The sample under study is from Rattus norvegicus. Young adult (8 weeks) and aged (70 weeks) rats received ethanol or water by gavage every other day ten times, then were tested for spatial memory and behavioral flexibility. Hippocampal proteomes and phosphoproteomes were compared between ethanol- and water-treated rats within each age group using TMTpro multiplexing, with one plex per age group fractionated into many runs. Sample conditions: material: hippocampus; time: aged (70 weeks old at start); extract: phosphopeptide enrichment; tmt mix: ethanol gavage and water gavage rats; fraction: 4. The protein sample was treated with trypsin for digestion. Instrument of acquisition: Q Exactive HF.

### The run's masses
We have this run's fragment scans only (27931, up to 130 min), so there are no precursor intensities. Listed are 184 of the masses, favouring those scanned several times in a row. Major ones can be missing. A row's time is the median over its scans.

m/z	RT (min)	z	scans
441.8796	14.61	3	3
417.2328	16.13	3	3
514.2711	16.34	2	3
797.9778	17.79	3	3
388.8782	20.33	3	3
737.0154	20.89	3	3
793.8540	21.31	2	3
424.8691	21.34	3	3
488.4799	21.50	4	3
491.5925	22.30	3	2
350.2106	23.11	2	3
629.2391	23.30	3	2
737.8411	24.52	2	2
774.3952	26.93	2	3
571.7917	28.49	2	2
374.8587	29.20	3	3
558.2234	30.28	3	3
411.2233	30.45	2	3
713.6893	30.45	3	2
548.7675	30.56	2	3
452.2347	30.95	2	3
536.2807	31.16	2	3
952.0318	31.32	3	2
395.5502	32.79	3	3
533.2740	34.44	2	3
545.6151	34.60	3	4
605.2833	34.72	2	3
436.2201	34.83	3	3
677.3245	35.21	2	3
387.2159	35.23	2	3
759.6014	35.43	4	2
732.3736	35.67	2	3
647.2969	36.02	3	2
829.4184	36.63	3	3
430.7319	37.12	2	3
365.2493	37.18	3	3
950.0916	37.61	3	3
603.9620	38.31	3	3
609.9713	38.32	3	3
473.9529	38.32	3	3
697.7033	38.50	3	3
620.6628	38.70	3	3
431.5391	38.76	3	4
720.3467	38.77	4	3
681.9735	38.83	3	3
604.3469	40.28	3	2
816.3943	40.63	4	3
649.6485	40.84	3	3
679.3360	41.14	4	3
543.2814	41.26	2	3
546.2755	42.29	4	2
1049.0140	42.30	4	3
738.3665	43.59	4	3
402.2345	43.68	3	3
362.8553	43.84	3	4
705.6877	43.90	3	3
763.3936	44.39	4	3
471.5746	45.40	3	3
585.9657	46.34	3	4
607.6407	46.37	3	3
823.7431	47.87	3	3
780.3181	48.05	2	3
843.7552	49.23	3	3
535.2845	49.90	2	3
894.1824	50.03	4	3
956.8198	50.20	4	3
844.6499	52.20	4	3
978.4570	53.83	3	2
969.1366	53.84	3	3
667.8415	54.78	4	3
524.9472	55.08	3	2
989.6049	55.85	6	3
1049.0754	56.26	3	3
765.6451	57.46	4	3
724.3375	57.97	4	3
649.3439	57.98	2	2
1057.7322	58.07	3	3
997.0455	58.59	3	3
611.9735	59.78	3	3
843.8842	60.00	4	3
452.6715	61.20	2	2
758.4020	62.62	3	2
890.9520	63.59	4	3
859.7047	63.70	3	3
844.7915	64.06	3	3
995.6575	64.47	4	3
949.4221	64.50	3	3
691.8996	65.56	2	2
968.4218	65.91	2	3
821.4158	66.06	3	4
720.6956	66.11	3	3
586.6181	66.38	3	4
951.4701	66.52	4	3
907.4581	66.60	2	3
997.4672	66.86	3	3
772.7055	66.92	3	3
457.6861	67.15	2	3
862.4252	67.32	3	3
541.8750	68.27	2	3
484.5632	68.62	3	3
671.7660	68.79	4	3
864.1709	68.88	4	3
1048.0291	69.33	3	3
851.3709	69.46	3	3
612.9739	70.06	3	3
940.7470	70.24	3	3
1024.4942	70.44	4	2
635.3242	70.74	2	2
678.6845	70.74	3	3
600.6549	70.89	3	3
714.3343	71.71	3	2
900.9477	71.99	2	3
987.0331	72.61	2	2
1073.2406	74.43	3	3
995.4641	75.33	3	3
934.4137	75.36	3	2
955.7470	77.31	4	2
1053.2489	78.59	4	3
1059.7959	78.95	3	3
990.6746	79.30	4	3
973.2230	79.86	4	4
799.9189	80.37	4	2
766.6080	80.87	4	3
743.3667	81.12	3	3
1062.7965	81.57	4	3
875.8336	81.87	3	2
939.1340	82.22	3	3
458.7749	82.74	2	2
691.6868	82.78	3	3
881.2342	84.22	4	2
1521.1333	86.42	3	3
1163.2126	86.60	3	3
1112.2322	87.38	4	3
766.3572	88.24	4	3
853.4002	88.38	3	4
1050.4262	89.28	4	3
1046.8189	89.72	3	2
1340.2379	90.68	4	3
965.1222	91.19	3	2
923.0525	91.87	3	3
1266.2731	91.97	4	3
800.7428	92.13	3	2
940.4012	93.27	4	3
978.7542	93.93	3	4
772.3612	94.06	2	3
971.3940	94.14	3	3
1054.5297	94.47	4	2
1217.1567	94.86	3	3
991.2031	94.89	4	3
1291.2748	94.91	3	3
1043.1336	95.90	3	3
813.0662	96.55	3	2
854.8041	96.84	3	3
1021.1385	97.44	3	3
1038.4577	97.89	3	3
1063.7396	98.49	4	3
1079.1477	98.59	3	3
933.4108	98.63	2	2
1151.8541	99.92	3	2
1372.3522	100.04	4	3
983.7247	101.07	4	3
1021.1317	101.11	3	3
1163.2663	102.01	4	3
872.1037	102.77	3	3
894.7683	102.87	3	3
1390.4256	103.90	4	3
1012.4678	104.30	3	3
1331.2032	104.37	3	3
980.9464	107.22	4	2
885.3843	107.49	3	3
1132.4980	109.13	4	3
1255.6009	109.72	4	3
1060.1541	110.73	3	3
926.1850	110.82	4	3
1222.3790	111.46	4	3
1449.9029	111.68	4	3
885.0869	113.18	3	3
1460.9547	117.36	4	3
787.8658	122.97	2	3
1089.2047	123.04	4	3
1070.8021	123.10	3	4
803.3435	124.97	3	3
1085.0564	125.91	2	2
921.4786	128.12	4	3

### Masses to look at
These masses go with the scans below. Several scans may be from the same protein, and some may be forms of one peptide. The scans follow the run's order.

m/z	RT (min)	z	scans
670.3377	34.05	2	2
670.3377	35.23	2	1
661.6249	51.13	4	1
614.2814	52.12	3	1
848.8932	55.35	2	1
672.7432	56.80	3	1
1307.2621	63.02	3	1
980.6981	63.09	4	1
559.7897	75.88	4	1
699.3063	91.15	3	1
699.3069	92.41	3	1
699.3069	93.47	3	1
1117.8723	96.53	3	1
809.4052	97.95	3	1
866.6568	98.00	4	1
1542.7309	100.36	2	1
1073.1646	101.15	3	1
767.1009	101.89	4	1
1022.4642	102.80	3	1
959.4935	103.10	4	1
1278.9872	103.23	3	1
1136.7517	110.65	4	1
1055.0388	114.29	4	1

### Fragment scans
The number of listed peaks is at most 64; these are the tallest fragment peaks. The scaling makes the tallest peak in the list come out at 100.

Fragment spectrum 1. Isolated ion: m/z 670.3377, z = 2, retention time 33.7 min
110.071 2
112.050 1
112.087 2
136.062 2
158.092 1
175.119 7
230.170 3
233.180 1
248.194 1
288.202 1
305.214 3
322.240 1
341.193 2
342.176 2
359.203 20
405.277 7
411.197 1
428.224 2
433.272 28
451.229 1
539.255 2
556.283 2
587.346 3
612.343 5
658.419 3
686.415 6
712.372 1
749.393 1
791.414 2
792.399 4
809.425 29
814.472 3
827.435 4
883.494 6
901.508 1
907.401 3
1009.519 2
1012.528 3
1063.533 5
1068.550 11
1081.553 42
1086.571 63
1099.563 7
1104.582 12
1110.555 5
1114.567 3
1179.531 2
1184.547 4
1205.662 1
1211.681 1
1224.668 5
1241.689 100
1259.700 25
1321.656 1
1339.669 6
Interpretation: (+304.21)-QPGVQS(+79.97)PSR
How sure: firm
Other possibilities: n/a
Peak identities: imm R-NH3 112.087 | y1-NH3 158.092 | y1 175.119 | tag ion 305.214 | y3-H2O 341.193 | y3-NH3 342.176 | y3 359.203 | a1 405.277 | y4-H3PO4 428.224 | b1 433.272 | y5-H3PO4 556.283 | b3 587.346 | a4 658.419 | b4 686.415 | y7-H3PO4 712.372 | y8-H3PO4 809.425 | b5 814.472 | b6-H3PO4 883.494 | y8 907.401 | precursor 1339.669

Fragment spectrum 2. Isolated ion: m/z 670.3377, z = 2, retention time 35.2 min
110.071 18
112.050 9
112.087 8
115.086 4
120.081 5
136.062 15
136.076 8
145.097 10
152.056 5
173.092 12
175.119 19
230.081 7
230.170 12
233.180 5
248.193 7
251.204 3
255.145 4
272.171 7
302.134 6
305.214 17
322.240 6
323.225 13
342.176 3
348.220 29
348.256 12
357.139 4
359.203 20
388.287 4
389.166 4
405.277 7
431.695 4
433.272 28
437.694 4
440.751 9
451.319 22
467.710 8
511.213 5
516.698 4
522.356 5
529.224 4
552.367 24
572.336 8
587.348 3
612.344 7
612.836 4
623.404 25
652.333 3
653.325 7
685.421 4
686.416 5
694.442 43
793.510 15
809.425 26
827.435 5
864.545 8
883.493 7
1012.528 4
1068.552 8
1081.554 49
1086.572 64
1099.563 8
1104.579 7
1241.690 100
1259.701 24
The same precursor as scan 1, but 2 min later. Shared peaks include that scan's b1, b3, b4, y1 and y3.
Interpretation: (+304.21)-QPGVQS(+79.97)PSR
How sure: good
Other possibilities: n/a
Peak identities: imm R-NH3 112.087 | y1 175.119 | tag ion 305.214 | y3-NH3 342.176 | y3 359.203 | a1 405.277 | b1 433.272 | b3 587.348 | b4 686.416 | y8-H3PO4 809.425 | b6-H3PO4 883.493

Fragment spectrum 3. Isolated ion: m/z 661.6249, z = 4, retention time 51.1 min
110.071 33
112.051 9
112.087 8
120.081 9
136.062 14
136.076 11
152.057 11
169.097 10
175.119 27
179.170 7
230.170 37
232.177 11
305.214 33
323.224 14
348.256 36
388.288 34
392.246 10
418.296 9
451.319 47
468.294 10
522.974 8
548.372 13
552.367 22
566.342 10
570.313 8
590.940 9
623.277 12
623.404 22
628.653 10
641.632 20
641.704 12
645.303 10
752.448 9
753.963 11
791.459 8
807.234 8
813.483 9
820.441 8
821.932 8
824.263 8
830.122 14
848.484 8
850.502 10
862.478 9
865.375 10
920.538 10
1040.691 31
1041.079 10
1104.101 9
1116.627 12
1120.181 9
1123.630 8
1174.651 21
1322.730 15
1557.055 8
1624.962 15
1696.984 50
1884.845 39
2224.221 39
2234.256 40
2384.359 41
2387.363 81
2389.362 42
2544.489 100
Interpretation: (+304.21)-K(+304.21)ES(+79.97)K(+304.21)EEAPEATK(+304.21)
How sure: good
Other possibilities: n/a
Peak identities: tag ion 305.214 | y1 451.319 | b3-H3PO4 2+ 468.294 | y2 552.367 | y3 623.404 | y4 752.448 | b6-H3PO4 2+ 813.483 | b6 2+ 862.478 | y6 920.538

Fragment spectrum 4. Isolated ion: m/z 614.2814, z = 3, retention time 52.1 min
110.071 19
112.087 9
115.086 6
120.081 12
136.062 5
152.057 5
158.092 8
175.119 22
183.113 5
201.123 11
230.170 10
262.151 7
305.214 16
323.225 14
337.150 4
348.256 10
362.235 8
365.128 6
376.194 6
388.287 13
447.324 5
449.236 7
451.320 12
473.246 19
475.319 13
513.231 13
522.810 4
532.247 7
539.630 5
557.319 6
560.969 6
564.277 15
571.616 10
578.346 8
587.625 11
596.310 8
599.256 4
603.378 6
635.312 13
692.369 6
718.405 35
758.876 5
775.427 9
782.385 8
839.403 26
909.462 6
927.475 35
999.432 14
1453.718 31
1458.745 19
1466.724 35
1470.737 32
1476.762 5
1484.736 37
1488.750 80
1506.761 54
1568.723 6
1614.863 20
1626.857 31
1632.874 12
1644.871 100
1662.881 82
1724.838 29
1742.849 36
Interpretation: (+304.21)-GLQDGLRS(+79.97)SS(+79.97)NSR
How sure: tentative
Other possibilities: (+304.21)-GLQDGLRS(+79.97)S(+79.97)SNSR (speculative)
Peak identities, assuming the first: imm R-NH3 112.087 | y1-NH3 158.092 | y1 175.119 | y2 262.151 | tag ion 305.214 | b1 362.235 | y3 376.194 | a2 447.324 | b2 475.319 | y9-H3PO4 2+ 513.231 | b7 2+ 522.810 | y5-H3PO4 532.247 | b8-H3PO4 2+ 557.319 | b3 603.378 | b4 718.405 | b5 775.427

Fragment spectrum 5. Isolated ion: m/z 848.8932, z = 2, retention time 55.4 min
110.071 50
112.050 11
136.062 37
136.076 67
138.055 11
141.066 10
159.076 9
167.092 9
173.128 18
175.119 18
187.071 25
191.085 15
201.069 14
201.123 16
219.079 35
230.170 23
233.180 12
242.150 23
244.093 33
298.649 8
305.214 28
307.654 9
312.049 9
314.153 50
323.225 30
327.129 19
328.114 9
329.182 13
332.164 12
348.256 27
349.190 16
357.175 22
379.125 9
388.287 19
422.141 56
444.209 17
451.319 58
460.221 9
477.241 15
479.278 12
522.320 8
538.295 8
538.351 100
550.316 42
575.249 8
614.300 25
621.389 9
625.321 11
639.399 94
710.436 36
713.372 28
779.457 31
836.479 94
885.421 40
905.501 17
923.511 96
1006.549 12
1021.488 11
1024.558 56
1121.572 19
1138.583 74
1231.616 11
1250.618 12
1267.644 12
Interpretation: unknown

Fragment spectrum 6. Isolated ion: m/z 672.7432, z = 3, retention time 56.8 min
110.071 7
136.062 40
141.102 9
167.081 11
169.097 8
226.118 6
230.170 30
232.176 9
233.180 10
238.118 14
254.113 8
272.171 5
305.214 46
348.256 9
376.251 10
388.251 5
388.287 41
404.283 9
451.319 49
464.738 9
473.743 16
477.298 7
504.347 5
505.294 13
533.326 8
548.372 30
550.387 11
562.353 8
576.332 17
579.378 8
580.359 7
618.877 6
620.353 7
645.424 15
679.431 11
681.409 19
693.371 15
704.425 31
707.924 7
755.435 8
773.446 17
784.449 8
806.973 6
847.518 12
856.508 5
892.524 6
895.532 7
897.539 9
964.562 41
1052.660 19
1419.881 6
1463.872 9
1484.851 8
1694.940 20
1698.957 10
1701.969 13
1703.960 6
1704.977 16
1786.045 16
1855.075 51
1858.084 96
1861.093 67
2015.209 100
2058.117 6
Interpretation: (+304.21)-VESK(+304.21)PSVTEK(+304.21)
How sure: firm
Other possibilities: n/a
Peak identities: tag ion 305.214 | b1 404.283 | y1 451.319 | b2 533.326 | y2-H2O 562.353 | y2 580.359 | b6 2+ 618.877 | b3 620.353 | y3 681.409 | y9 2+ 806.973 | y6 964.562 | b4 1052.660

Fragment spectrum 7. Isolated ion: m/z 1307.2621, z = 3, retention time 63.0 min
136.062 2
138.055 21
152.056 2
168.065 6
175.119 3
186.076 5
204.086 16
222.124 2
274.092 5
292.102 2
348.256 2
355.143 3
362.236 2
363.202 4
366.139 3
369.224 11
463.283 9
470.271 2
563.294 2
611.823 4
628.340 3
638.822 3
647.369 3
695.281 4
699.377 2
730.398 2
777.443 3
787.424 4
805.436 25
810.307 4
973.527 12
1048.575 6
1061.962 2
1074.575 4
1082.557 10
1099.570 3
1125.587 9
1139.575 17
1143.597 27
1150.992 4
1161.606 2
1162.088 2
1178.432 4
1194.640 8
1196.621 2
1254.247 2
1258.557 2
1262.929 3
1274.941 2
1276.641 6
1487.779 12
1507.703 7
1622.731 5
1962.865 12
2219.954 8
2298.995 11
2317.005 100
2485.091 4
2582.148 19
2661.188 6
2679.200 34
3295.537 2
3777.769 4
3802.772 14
Interpretation: (+304.21)-GTPSGTPATS(+79.97)PPPAPPC(+57.02)PQDDC(+57.02)AHGPASQASATPPR
How sure: firm
Other possibilities: n/a
Peak identities: y1 175.119 | int PPC(+57.02) 355.143 | b1 362.236 | int PPPA 363.202 | y3 369.224 | b2 463.283 | y4 470.271 | y6 628.340 | y13 2+ 638.822 | b4 647.369 | int PPC(+57.02)PQD 695.281 | y7 699.377 | a6 777.443 | b6-H2O 787.424 | b6 805.436 | b8 973.527 | y20 2+ 1061.962 | b9 1074.575 | y11 1082.557 | y12 1139.575 | b10-H3PO4 1143.597 | y13 1276.641 | y15 1507.703 | y16 1622.731 | y19 1962.865 | y21 2219.954 | y22-H2O 2298.995 | y22 2317.005 | y24 2485.091 | y25 2582.148 | y26-H2O 2661.188 | y26 2679.200

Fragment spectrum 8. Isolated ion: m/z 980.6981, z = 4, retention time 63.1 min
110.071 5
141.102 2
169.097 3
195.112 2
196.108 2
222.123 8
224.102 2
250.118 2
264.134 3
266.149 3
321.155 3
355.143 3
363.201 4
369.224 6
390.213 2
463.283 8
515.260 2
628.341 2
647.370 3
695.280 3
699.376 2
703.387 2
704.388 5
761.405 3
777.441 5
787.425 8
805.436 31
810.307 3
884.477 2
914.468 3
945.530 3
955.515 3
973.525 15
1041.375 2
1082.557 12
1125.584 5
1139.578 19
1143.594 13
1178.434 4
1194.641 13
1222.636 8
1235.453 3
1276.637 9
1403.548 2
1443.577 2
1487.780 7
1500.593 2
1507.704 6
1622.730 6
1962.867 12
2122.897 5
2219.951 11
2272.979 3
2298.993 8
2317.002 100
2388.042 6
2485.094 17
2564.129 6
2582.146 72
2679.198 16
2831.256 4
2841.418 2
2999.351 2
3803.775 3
Same neutral mass as scan 7, in a different charge state and at about the same time. The peaks in common include that scan's y15, y16, y19, y21, y22, y24, y25 and y26.
Interpretation: (+304.21)-GTPSGTPATS(+79.97)PPPAPPC(+57.02)PQDDC(+57.02)AHGPASQASATPPR
How sure: good
Other possibilities: (+304.21)-GTPSGTPAT(+79.97)SPPPAPPC(+57.02)PQDDC(+57.02)AHGPASQASATPPR (speculative)
Peak identities, assuming the first: imm H 110.071 | int PA-CO 141.102 | int PA 169.097 | int PP 195.112 | int PPA 266.149 | int PPC(+57.02) 355.143 | int PPPA 363.201 | y3 369.224 | b2 463.283 | y6 628.341 | b4 647.370 | int PPC(+57.02)PQD 695.280 | y7 699.376 | b5 704.388 | a6 777.441 | b6-H2O 787.425 | b6 805.436 | b7-H2O 884.477 | y9 914.468 | a8 945.530 | b8-H2O 955.515 | b8 973.525 | y11 1082.557 | y12 1139.578 | b10-H3PO4 1143.594 | y13 1276.637 | y15 1507.704 | y16 1622.730 | y19 1962.867 | y20 2122.897 | y21 2219.951 | y22-H2O 2298.993 | y22 2317.002 | y23 2388.042 | y24 2485.094 | y25-H2O 2564.129 | y25 2582.146 | y26 2679.198

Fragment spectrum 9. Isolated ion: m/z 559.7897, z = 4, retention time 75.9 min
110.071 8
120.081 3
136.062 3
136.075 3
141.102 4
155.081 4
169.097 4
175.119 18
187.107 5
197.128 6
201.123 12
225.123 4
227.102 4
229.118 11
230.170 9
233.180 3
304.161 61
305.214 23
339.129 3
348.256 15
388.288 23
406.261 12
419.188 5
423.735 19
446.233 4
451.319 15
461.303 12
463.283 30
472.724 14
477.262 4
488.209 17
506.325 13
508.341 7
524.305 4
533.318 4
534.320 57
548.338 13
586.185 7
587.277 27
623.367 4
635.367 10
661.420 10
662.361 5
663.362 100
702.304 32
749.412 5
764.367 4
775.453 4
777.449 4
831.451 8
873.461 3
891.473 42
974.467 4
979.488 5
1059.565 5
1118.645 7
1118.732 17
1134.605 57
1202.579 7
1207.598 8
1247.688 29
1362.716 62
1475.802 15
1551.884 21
Interpretation: (+304.21)-TGAELDIK(+304.21)DVS(+79.97)DER
How sure: firm
Other possibilities: n/a
Peak identities: y1 175.119 | int LD-CO 201.123 | int LD 229.118 | y2 304.161 | tag ion 305.214 | b1 406.261 | y3 419.188 | b2 463.283 | y4-H3PO4 488.209 | a3 506.325 | b3 534.320 | int K(+304.21)D 548.338 | y4 586.185 | y5-H3PO4 587.277 | a4 635.367 | int DIK(+304.21) 661.420 | b4 663.362 | y6-H3PO4 702.304 | b6-H2O 873.461 | b6 891.473 | y7-H3PO4 1134.605 | y8-H3PO4 1247.688 | y9-H3PO4 1362.716 | y10-H3PO4 1475.802 | b9 1551.884

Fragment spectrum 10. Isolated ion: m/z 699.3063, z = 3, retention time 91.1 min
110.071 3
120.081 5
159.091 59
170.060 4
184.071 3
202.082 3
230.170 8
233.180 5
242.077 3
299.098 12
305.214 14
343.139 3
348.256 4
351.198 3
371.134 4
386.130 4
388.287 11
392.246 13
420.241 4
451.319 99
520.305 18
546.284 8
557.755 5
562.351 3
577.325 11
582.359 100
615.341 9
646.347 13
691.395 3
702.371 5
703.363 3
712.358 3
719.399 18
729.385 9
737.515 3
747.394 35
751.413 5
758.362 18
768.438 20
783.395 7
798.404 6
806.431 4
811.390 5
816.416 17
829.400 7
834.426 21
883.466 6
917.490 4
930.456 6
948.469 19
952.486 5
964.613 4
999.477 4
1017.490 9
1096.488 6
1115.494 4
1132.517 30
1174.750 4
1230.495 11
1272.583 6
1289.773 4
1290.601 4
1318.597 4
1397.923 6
Interpretation: (+304.21)-SQGS(+79.97)TSNS(+79.97)DWMK(+304.21)
How sure: fair
Other possibilities: (+304.21)-SQGST(+79.97)SNS(+79.97)DWMK(+304.21) (speculative); (+304.21)-SQGSTS(+79.97)NS(+79.97)DWMK(+304.21) (speculative)
Peak identities, assuming the first: imm W 159.091 | int SN-H2O 184.071 | int SN 202.082 | tag ion 305.214 | b1 392.246 | y1 451.319 | b2 520.305 | b3 577.325 | y2 582.359 | b4-H3PO4 646.347 | b5-H3PO4 747.394 | y3-NH3 751.413 | y3 768.438 | b6-H3PO4 834.426 | y4 883.466 | b7-H3PO4 948.469 | y5-H3PO4 952.486 | b9-H3PO4 1230.495

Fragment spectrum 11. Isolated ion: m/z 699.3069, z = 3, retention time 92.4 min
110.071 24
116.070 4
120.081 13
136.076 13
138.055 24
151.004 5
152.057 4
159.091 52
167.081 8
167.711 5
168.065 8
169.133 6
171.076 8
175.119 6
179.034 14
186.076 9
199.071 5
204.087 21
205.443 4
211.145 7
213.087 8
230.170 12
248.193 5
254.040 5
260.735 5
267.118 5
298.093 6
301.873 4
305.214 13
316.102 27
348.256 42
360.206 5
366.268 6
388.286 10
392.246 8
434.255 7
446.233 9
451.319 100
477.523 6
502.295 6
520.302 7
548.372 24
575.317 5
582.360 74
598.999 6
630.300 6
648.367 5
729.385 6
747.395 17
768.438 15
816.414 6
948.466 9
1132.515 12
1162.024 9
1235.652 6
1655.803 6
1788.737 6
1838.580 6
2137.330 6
Interpretation: (+304.21)-SQGS(+79.97)TSNS(+79.97)DWMK(+304.21)
How sure: tentative
Other possibilities: (+304.21)-SQGST(+79.97)SNS(+79.97)DWMK(+304.21) (speculative); (+304.21)-SQGSTS(+79.97)NS(+79.97)DWMK(+304.21) (speculative); (+304.21)-SQGS(+79.97)TS(+79.97)NSDWMK(+304.21) (speculative)
Peak identities, assuming the first: imm W 159.091 | tag ion 305.214 | b1 392.246 | y1 451.319 | b2-H2O 502.295 | b2 520.302 | y2 582.360 | b5-H3PO4 747.395 | y3 768.438 | b7-H3PO4 948.466

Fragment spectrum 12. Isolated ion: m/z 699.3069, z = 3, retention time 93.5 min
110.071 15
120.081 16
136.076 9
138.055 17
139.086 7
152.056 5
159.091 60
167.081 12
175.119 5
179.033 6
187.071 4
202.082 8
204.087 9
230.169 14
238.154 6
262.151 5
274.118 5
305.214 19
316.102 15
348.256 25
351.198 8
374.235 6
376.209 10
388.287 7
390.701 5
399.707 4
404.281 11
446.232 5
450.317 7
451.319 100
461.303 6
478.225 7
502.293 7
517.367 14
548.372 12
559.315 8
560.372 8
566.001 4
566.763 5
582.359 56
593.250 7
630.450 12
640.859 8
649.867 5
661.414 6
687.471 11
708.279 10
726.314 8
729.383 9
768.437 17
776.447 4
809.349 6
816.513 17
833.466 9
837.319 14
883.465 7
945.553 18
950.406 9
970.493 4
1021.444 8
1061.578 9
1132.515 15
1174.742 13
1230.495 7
Interpretation: (+304.21)-S(+79.97)QGS(+79.97)TSNSDWMK(+304.21)
How sure: fair
Other possibilities: (+304.21)-S(+79.97)QGSTS(+79.97)NSDWMK(+304.21) (speculative); (+304.21)-S(+79.97)QGST(+79.97)SNSDWMK(+304.21) (speculative)
Peak identities, assuming the first: imm W 159.091 | tag ion 305.214 | y3-NH3 2+ 376.209 | y1 451.319 | b2-H3PO4 502.293 | b3-H3PO4 559.315 | y2 582.359 | b4-H3PO4 726.314 | y3 768.437 | y4 883.465 | y5 970.493 | b9-H3PO4 1230.495

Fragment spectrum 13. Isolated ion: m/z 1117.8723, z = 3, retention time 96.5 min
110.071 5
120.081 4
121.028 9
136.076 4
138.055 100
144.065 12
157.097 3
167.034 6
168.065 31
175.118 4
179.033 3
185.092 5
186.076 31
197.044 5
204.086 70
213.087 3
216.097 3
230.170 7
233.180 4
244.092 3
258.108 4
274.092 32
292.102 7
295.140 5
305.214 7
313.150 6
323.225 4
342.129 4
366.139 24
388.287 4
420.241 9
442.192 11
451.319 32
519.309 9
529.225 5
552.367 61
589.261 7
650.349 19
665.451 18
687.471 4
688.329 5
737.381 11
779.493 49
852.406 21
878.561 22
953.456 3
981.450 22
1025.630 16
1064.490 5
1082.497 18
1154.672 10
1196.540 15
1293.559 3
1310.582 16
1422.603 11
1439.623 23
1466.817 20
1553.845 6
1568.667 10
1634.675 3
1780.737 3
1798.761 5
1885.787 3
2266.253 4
Interpretation: (+304.21)-DVMSDETNNEETESPSQEFVNITK(+304.21)
How sure: firm
Other possibilities: n/a
Peak identities: imm F 120.081 | int SP-CO 157.097 | int SP 185.092 | int TN 216.097 | int NE 244.092 | int QE 258.108 | int PSQ-H2O 295.140 | tag ion 305.214 | int PSQ 313.150 | b1 420.241 | int PSQE 442.192 | y1 451.319 | b2 519.309 | y2 552.367 | int PSQEF 589.261 | b3 650.349 | y3 665.451 | int PSQEFV 688.329 | b4 737.381 | y4 779.493 | b5 852.406 | y5 878.561 | a6 953.456 | b6 981.450 | y6 1025.630 | b7-H2O 1064.490 | b7 1082.497 | y7 1154.672 | b8 1196.540 | b9-NH3 1293.559 | b9 1310.582 | b10-NH3 1422.603 | b10 1439.623 | y10 1466.817 | y11 1553.845 | b11 1568.667 | b13-H2O 1780.737 | b13 1798.761 | b14 1885.787

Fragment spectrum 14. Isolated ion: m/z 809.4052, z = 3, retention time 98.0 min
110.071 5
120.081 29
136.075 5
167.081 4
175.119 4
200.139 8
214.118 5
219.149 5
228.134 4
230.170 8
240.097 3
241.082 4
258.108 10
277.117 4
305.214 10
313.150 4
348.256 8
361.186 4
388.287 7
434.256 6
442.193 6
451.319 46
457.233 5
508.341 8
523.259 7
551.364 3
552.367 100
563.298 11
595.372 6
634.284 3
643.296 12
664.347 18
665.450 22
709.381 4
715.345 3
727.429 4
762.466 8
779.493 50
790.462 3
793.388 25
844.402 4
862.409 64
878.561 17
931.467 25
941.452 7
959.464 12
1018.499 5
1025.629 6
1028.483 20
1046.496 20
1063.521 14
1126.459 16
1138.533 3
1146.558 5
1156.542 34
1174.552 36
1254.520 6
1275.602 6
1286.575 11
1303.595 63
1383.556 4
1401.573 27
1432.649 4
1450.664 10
Against scan 13, the neutral mass is about 925.40 Da lighter. The peaks in common include scan 13's y1, y2, y3, y4, y5 and y6.
Interpretation: (+304.21)-EETES(+79.97)PSQEFVNITK(+304.21)
How sure: firm
Other possibilities: n/a
Peak identities: imm F 120.081 | int NI-CO 200.139 | int VN 214.118 | int NI 228.134 | int QE-H2O 240.097 | int QE 258.108 | int EF 277.117 | tag ion 305.214 | int PSQ 313.150 | int FVN 361.186 | b1 434.256 | int PSQE 442.193 | y1 451.319 | y2 552.367 | b2 563.298 | b3 664.347 | y3 665.450 | y4-NH3 762.466 | y4 779.493 | b4 793.388 | b5-H3PO4 862.409 | y5 878.561 | b6-H3PO4 959.464 | y6 1025.629 | b7-H3PO4 1046.496 | b7-H2O 1126.459 | b8-H3PO4 1174.552 | b8-H2O 1254.520 | b9-H3PO4 1303.595 | b9-H2O 1383.556 | b9 1401.573 | b10-H3PO4 1450.664

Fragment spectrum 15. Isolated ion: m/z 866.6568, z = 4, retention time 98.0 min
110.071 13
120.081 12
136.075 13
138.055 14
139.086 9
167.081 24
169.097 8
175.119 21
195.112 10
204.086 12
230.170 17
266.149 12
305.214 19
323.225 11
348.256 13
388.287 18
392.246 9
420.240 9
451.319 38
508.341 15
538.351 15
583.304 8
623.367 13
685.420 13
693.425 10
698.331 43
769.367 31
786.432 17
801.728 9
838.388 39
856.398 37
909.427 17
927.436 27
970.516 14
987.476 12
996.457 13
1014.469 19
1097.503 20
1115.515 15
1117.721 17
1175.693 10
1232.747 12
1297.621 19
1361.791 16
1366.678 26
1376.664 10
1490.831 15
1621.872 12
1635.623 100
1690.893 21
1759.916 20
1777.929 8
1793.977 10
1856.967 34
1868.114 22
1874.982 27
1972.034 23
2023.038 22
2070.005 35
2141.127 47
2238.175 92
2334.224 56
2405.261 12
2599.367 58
Interpretation: (+304.21)-DYNASASTIS(+79.97)PPSS(+79.97)MEEDK(+304.21)FSK(+304.21)
How sure: tentative
Other possibilities: (+304.21)-DYNASASTIS(+79.97)PPS(+79.97)SMEEDK(+304.21)FSK(+304.21) (speculative); (+304.21)-DYNAS(+79.97)ASTISPPSS(+79.97)MEEDK(+304.21)FSK(+304.21) (speculative)
Peak identities, assuming the first: imm F 120.081 | imm Y 136.075 | tag ion 305.214 | a1 392.246 | b1 420.240 | y1 451.319 | y2 538.351 | b2 583.304 | y3 685.420 | b5-NH3 838.388 | b6-NH3 909.427 | b7-NH3 996.457 | b8-NH3 1097.503 | y4 1117.721 | y5 1232.747 | y6 1361.791 | y7 1490.831 | y8 1621.872 | y9-H3PO4 1690.893 | y10-H3PO4 1777.929 | y11-H3PO4 1874.982 | y12-H3PO4 1972.034 | y12 2070.005

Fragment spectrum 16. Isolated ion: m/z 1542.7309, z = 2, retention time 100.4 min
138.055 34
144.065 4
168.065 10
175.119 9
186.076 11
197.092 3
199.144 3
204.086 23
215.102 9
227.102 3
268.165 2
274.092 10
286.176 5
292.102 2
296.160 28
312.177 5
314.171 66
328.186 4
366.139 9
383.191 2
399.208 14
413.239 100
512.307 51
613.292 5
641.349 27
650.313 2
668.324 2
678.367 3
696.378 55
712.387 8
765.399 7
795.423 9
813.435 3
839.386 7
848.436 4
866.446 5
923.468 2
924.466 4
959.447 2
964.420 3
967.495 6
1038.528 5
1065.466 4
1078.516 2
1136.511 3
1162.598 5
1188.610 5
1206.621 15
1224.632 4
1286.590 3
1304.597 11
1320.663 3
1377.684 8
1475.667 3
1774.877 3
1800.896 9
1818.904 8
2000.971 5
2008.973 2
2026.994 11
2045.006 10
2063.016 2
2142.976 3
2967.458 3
Interpretation: (+42.01)-ATVVVEATEPEPSGSIGNPAATTS(+79.97)PSLSHR
How sure: firm
Other possibilities: n/a
Peak identities: y1 175.119 | b2-H2O 197.092 | int VV 199.144 | b2 215.102 | int EP 227.102 | a3 286.176 | b3-H2O 296.160 | y2 312.177 | b3 314.171 | int VVE 328.186 | y3 399.208 | b4 413.239 | b5 512.307 | b6 641.349 | y6-H2O 678.367 | y6 696.378 | b7 712.387 | y7-H3PO4 765.399 | b8-H2O 795.423 | b8 813.435 | y8-H3PO4 866.446 | b9-H2O 924.466 | y8 964.420 | y9-H3PO4 967.495 | y10-H3PO4 1038.528 | y9 1065.466 | y10 1136.511 | y12-H3PO4 1206.621 | y12-H2O 1286.590 | y12 1304.597 | y13-H3PO4 1320.663 | y14-H3PO4 1377.684 | y14 1475.667 | y19-H3PO4 1818.904 | y21-H3PO4 2045.006 | y21 2142.976

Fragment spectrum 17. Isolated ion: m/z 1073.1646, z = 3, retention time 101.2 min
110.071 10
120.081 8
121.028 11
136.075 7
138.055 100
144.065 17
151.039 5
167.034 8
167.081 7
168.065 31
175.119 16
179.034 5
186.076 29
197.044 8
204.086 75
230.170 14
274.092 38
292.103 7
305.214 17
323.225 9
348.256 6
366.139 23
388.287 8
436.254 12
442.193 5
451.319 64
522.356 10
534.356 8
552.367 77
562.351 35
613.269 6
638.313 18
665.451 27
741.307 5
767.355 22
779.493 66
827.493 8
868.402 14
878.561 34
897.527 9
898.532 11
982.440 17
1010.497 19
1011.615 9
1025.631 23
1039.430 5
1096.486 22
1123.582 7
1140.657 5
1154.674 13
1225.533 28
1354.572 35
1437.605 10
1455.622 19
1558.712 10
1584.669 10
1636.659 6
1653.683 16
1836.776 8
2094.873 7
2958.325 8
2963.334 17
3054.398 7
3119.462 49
Compared with scan 14, this peptide measures about 791.28 Da heavier. Shared peaks include that scan's y1, y2, y3, y4, y5 and y6. Shifted by that mass: that scan's b1 to 1225.533 (b8 here), b2 to 1354.572 (b9 here), b3 to 1455.622 (b10 here), b4 to 1584.669 (b11 here).
Interpretation: (+304.21)-MSDETNNEETES(+79.97)PSQEFVNITK(+304.21)
How sure: good
Other possibilities: (+304.21)-MSDETNNEETESPS(+79.97)QEFVNITK(+304.21) (speculative)
Peak identities, assuming the first: imm F 120.081 | tag ion 305.214 | b1 436.254 | int PSQE 442.193 | y1 451.319 | y2-H2O 534.356 | y2 552.367 | b3 638.313 | y3 665.451 | b4 767.355 | y4 779.493 | b5 868.402 | y5 878.561 | b6 982.440 | y6 1025.631 | b7 1096.486 | y7 1154.674 | b8 1225.533 | b9 1354.572 | b10-H2O 1437.605 | b10 1455.622 | b11 1584.669 | b12-H3PO4 1653.683 | b16-H3PO4 2094.873

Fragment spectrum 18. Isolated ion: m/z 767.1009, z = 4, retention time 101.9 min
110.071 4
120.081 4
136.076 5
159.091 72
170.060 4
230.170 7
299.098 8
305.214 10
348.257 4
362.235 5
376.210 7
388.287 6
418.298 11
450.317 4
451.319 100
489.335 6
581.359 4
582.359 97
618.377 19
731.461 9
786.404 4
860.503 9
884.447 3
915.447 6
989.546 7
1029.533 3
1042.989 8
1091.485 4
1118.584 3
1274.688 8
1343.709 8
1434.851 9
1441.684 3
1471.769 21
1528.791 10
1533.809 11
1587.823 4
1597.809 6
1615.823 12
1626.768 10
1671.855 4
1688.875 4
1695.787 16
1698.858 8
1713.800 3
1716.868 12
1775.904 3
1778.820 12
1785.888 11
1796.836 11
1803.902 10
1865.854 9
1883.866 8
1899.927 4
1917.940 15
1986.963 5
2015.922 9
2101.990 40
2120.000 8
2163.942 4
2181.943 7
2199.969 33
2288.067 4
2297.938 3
Interpretation: (+304.21)-IAELEEERS(+79.97)QGSTSNS(+79.97)DWMK(+304.21)
How sure: tentative
Other possibilities: (+304.21)-IAELEEERS(+79.97)QGSTS(+79.97)NSDWMK(+304.21) (speculative); (+304.21)-IAELEEERS(+79.97)QGST(+79.97)SNSDWMK(+304.21) (speculative); (+304.21)-IAELEEERS(+79.97)QGS(+79.97)TSNSDWMK(+304.21) (speculative)
Peak identities, assuming the first: imm W 159.091 | tag ion 305.214 | y3-NH3 2+ 376.210 | b1 418.298 | y1 451.319 | b2 489.335 | y2 582.359 | b3 618.377 | b4 731.461 | b5 860.503 | b6 989.546 | b7 1118.584 | b8 1274.688 | b9-H3PO4 1343.709 | b9 1441.684 | b10-H3PO4 1471.769 | b11-H3PO4 1528.791 | b12-H3PO4 1615.823 | b11 1626.768 | b12-H2O 1695.787 | b12 1713.800 | b13-H3PO4 1716.868 | b13-H2O 1796.836 | b14-H3PO4 1803.902 | b14-H2O 1883.866 | b15-H3PO4 1917.940 | b15 2015.922 | b17-H3PO4 2199.969 | b17 2297.938

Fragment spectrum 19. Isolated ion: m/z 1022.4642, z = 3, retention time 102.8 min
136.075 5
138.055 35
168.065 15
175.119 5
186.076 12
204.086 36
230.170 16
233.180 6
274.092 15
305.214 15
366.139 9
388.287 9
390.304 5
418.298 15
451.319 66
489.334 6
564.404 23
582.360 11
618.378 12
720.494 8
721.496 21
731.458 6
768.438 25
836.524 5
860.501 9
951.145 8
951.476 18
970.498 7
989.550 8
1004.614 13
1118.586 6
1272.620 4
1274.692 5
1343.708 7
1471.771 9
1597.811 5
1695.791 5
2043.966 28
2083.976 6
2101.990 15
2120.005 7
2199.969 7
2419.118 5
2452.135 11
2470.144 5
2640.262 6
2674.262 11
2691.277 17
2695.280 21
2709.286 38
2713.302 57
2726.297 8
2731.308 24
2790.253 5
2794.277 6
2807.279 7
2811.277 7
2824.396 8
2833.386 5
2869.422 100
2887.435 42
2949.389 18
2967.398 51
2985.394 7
Interpretation: (+304.21)-IAELEEERS(+79.97)QGS(+79.97)TSNSDWMK(+304.21)
How sure: good
Other possibilities: n/a
Peak identities: tag ion 305.214 | a1 390.304 | b1 418.298 | y1 451.319 | b2 489.334 | y2 582.360 | b3 618.378 | b4 731.458 | y3 768.438 | b5 860.501 | y5 970.498 | b6 989.550 | b7 1118.586 | y8 1272.620 | b8 1274.692 | b9-H3PO4 1343.708 | b10-H3PO4 1471.771 | b12-H3PO4 1695.791 | b17-H3PO4 2199.969

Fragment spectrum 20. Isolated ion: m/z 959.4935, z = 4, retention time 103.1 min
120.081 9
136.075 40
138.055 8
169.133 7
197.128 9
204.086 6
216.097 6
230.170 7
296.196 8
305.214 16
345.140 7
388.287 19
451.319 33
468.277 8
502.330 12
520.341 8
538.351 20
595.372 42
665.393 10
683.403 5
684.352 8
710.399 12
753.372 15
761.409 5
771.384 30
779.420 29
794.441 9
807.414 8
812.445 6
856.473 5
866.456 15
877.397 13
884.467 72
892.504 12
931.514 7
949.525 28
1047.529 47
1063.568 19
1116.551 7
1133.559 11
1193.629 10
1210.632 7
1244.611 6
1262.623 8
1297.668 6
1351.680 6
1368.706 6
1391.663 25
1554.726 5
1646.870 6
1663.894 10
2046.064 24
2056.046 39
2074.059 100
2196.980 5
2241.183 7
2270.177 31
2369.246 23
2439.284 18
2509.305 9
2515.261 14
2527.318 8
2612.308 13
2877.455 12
Interpretation: (+304.21)-YESSLYSQEYSK(+304.21)PVVASFNGLS(+79.97)DGSK(+304.21)
How sure: good
Other possibilities: n/a
Peak identities: imm F 120.081 | imm Y 136.075 | int PV-CO 169.133 | int PV 197.128 | int SQ 216.097 | int PVV 296.196 | tag ion 305.214 | int SQE 345.140 | y1 451.319 | b1 468.277 | y2-H2O 520.341 | y2 538.351 | y3 595.372 | int YSK(+304.21)-H2O 665.393 | int YSK(+304.21) 683.403 | b3 684.352 | y4 710.399 | b4-H2O 753.372 | b4 771.384 | y5-H3PO4 779.420 | int EYSK(+304.21) 812.445 | a5 856.473 | b5-H2O 866.456 | y5 877.397 | b5 884.467 | y6-H3PO4 892.504 | y7-H3PO4 949.525 | b6 1047.529 | y8-H3PO4 1063.568 | b7-H2O 1116.551 | y9-H3PO4 1210.632 | b8-H2O 1244.611 | b8 1262.623 | y10-H3PO4 1297.668 | y11-H3PO4 1368.706 | b9 1391.663 | b10 1554.726 | y14-H3PO4 1663.894 | a12 2046.064 | b12-H2O 2056.046 | b12 2074.059 | b14 2270.177 | b15 2369.246 | b17-H2O 2509.305 | b17 2527.318

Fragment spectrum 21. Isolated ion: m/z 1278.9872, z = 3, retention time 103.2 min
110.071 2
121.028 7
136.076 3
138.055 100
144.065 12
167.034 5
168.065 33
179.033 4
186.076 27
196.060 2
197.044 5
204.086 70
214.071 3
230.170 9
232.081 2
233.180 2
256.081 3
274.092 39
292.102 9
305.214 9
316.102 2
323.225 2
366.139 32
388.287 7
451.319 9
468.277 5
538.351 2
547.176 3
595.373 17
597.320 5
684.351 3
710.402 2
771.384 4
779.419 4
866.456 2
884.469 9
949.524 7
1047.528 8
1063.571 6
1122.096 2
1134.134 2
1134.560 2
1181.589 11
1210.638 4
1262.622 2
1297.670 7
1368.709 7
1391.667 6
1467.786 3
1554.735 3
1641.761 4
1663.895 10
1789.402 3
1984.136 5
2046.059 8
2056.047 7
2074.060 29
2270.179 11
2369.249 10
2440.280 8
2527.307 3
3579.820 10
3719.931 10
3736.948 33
Same neutral mass as scan 20, at another charge and at about the same time. The peaks in common include scan 20's b12, b14, b15, b17, y1, y2, y3 and y4.
Interpretation: (+304.21)-YESSLYSQEYSK(+304.21)PVVASFNGLS(+79.97)DGSK(+304.21)
How sure: firm
Other possibilities: n/a
Peak identities: imm Y 136.076 | tag ion 305.214 | y1 451.319 | b1 468.277 | y2 538.351 | y3 595.373 | b2 597.320 | b3 684.351 | y4 710.402 | b4 771.384 | y5-H3PO4 779.419 | b5-H2O 866.456 | b5 884.469 | y7-H3PO4 949.524 | b6 1047.528 | y8-H3PO4 1063.571 | b7 1134.560 | y9-H3PO4 1210.638 | b8 1262.622 | y10-H3PO4 1297.670 | y11-H3PO4 1368.709 | b9 1391.667 | y12-H3PO4 1467.786 | b10 1554.735 | b11 1641.761 | y14-H3PO4 1663.895 | a12 2046.059 | b12-H2O 2056.047 | b12 2074.060 | b14 2270.179 | b15 2369.249 | b16 2440.280 | b17 2527.307

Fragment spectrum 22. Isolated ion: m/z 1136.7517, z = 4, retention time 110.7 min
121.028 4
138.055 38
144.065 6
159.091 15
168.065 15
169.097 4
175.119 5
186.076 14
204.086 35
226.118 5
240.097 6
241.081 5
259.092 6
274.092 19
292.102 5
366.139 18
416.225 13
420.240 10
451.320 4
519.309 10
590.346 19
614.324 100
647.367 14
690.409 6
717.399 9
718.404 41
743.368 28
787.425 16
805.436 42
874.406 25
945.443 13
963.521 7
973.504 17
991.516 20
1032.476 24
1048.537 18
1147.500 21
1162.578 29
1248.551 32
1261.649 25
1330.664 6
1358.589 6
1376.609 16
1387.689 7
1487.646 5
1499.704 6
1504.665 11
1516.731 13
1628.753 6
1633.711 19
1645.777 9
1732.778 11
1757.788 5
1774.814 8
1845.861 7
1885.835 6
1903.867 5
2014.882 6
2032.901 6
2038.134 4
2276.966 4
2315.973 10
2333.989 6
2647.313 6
Interpretation: (+304.21)-DVAGASWGNVS(+79.97)GEEEEEEDGPAVLVEQQTDSAMEPTGPSR
How sure: firm
Other possibilities: n/a
Peak identities: imm W 159.091 | int PA 169.097 | y1 175.119 | int GPA 226.118 | int EE-H2O 241.081 | int EE 259.092 | y4 416.225 | b1 420.240 | b2 519.309 | b3 590.346 | y6 614.324 | b4 647.367 | a5 690.409 | b5 718.404 | y7 743.368 | b6-H2O 787.425 | b6 805.436 | y8 874.406 | y9 945.443 | a7 963.521 | b7-H2O 973.504 | b7 991.516 | y10 1032.476 | b8 1048.537 | y11 1147.500 | b9 1162.578 | y12 1248.551 | b10 1261.649 | b11-H3PO4 1330.664 | y13-H2O 1358.589 | y13 1376.609 | b12-H3PO4 1387.689 | y14-NH3 1487.646 | y14 1504.665 | b13-H3PO4 1516.731 | y15 1633.711 | b14-H3PO4 1645.777 | y16 1732.778 | b15-H3PO4 1774.814 | y17 1845.861 | b16-H3PO4 1903.867 | b17-H3PO4 2032.901 | b19-H3PO4 2276.966 | b20-H3PO4 2333.989

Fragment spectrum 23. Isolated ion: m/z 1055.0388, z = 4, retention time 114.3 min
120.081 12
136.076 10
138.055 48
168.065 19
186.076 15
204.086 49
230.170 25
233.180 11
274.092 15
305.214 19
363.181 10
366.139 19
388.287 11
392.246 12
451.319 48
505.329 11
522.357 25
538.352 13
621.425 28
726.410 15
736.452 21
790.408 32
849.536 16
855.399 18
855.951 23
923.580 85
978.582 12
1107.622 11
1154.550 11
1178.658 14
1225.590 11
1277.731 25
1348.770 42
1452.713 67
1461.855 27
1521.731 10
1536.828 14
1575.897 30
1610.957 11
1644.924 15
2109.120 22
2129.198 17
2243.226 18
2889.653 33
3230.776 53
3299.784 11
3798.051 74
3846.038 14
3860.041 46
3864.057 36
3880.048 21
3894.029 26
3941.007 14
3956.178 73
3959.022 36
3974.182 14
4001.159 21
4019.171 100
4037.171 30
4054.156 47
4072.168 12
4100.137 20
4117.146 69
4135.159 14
Interpretation: (+304.21)-SLM(+15.99)S(+79.97)S(+79.97)PEDLTK(+304.21)DFEELK(+304.21)AEEIDVAK(+304.21)
How sure: fair
Other possibilities: (+304.21)-SLM(+15.99)SS(+79.97)PEDLT(+79.97)K(+304.21)DFEELK(+304.21)AEEIDVAK(+304.21) (speculative)
Peak identities, assuming the first: imm F 120.081 | tag ion 305.214 | b1 392.246 | y1 451.319 | b2 505.329 | y2 522.357 | y3 621.425 | y4 736.452 | y5 849.536 | y6 978.582 | y7 1107.622 | y8 1178.658 | y9 1610.957 | y13 2129.198

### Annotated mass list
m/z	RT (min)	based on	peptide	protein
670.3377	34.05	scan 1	(+304.21)-QPGVQS(+79.97)PSR	Map1b
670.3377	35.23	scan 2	(+304.21)-QPGVQS(+79.97)PSR	Map1b
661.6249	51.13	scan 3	(+304.21)-K(+304.21)ES(+79.97)K(+304.21)EEAPEATK(+304.21)	Map1b
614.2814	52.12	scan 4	(+304.21)-GLQDGLRS(+79.97)SS(+79.97)NSR (site uncertain)	Gnl1
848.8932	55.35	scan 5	not assigned	-
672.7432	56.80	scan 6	(+304.21)-VESK(+304.21)PSVTEK(+304.21)	Map1b
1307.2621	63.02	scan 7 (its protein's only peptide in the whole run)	(+304.21)-GTPSGTPATS(+79.97)PPPAPPC(+57.02)PQDDC(+57.02)AHGPASQASATPPR	Tsc1 (rests on one peptide)
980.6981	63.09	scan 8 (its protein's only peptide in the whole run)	(+304.21)-GTPSGTPATS(+79.97)PPPAPPC(+57.02)PQDDC(+57.02)AHGPASQASATPPR (site uncertain)	Tsc1 (rests on one peptide)
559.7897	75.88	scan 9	(+304.21)-TGAELDIK(+304.21)DVS(+79.97)DER	Map1b
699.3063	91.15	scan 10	(+304.21)-SQGS(+79.97)TSNS(+79.97)DWMK(+304.21) (site uncertain)	Map1b
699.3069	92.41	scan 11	(+304.21)-SQGS(+79.97)TSNS(+79.97)DWMK(+304.21) (site uncertain)	Map1b
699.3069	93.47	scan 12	(+304.21)-S(+79.97)QGS(+79.97)TSNSDWMK(+304.21) (site uncertain)	Map1b
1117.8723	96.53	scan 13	(+304.21)-DVMSDETNNEETESPSQEFVNITK(+304.21)	Map1b
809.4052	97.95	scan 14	(+304.21)-EETES(+79.97)PSQEFVNITK(+304.21)	Map1b
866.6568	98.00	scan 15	(+304.21)-DYNASASTIS(+79.97)PPSS(+79.97)MEEDK(+304.21)FSK(+304.21) (only a guess)	Map1b, if the peptide is right
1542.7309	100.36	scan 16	(+42.01)-ATVVVEATEPEPSGSIGNPAATTS(+79.97)PSLSHR	Map1b
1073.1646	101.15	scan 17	(+304.21)-MSDETNNEETES(+79.97)PSQEFVNITK(+304.21) (site uncertain)	Map1b
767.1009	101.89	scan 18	(+304.21)-IAELEEERS(+79.97)QGSTSNS(+79.97)DWMK(+304.21) (site uncertain)	Map1b
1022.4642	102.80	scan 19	(+304.21)-IAELEEERS(+79.97)QGS(+79.97)TSNSDWMK(+304.21)	Map1b
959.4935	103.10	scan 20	(+304.21)-YESSLYSQEYSK(+304.21)PVVASFNGLS(+79.97)DGSK(+304.21)	Map1b
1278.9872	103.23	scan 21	(+304.21)-YESSLYSQEYSK(+304.21)PVVASFNGLS(+79.97)DGSK(+304.21)	Map1b
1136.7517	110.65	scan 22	(+304.21)-DVAGASWGNVS(+79.97)GEEEEEEDGPAVLVEQQTDSAMEPTGPSR	Gnl1
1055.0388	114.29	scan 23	(+304.21)-SLM(+15.99)S(+79.97)S(+79.97)PEDLTK(+304.21)DFEELK(+304.21)AEEIDVAK(+304.21) (site uncertain)	Map1b

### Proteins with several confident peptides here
- Scans 1, 2, 3, 6, 9, 10, 11, 12, 13, 14, 16, 17, 18, 19, 20, 21 and 23: 12 peptides of Microtubule-associated protein 1B (Map1b, P15205). These scans cover residues 2-31, 328-347, 559-570, 596-605, 821-845, 1065-1073, 1135-1184 and 1229-1242 of its 2461 residues. Scan 15 may belong here too.
- Scans 4 and 22: 2 peptides of Guanine nucleotide-binding protein-like 1 (Gnl1, Q6MG06). These scans cover residues 25-37 and 314-353 of its 607 residues.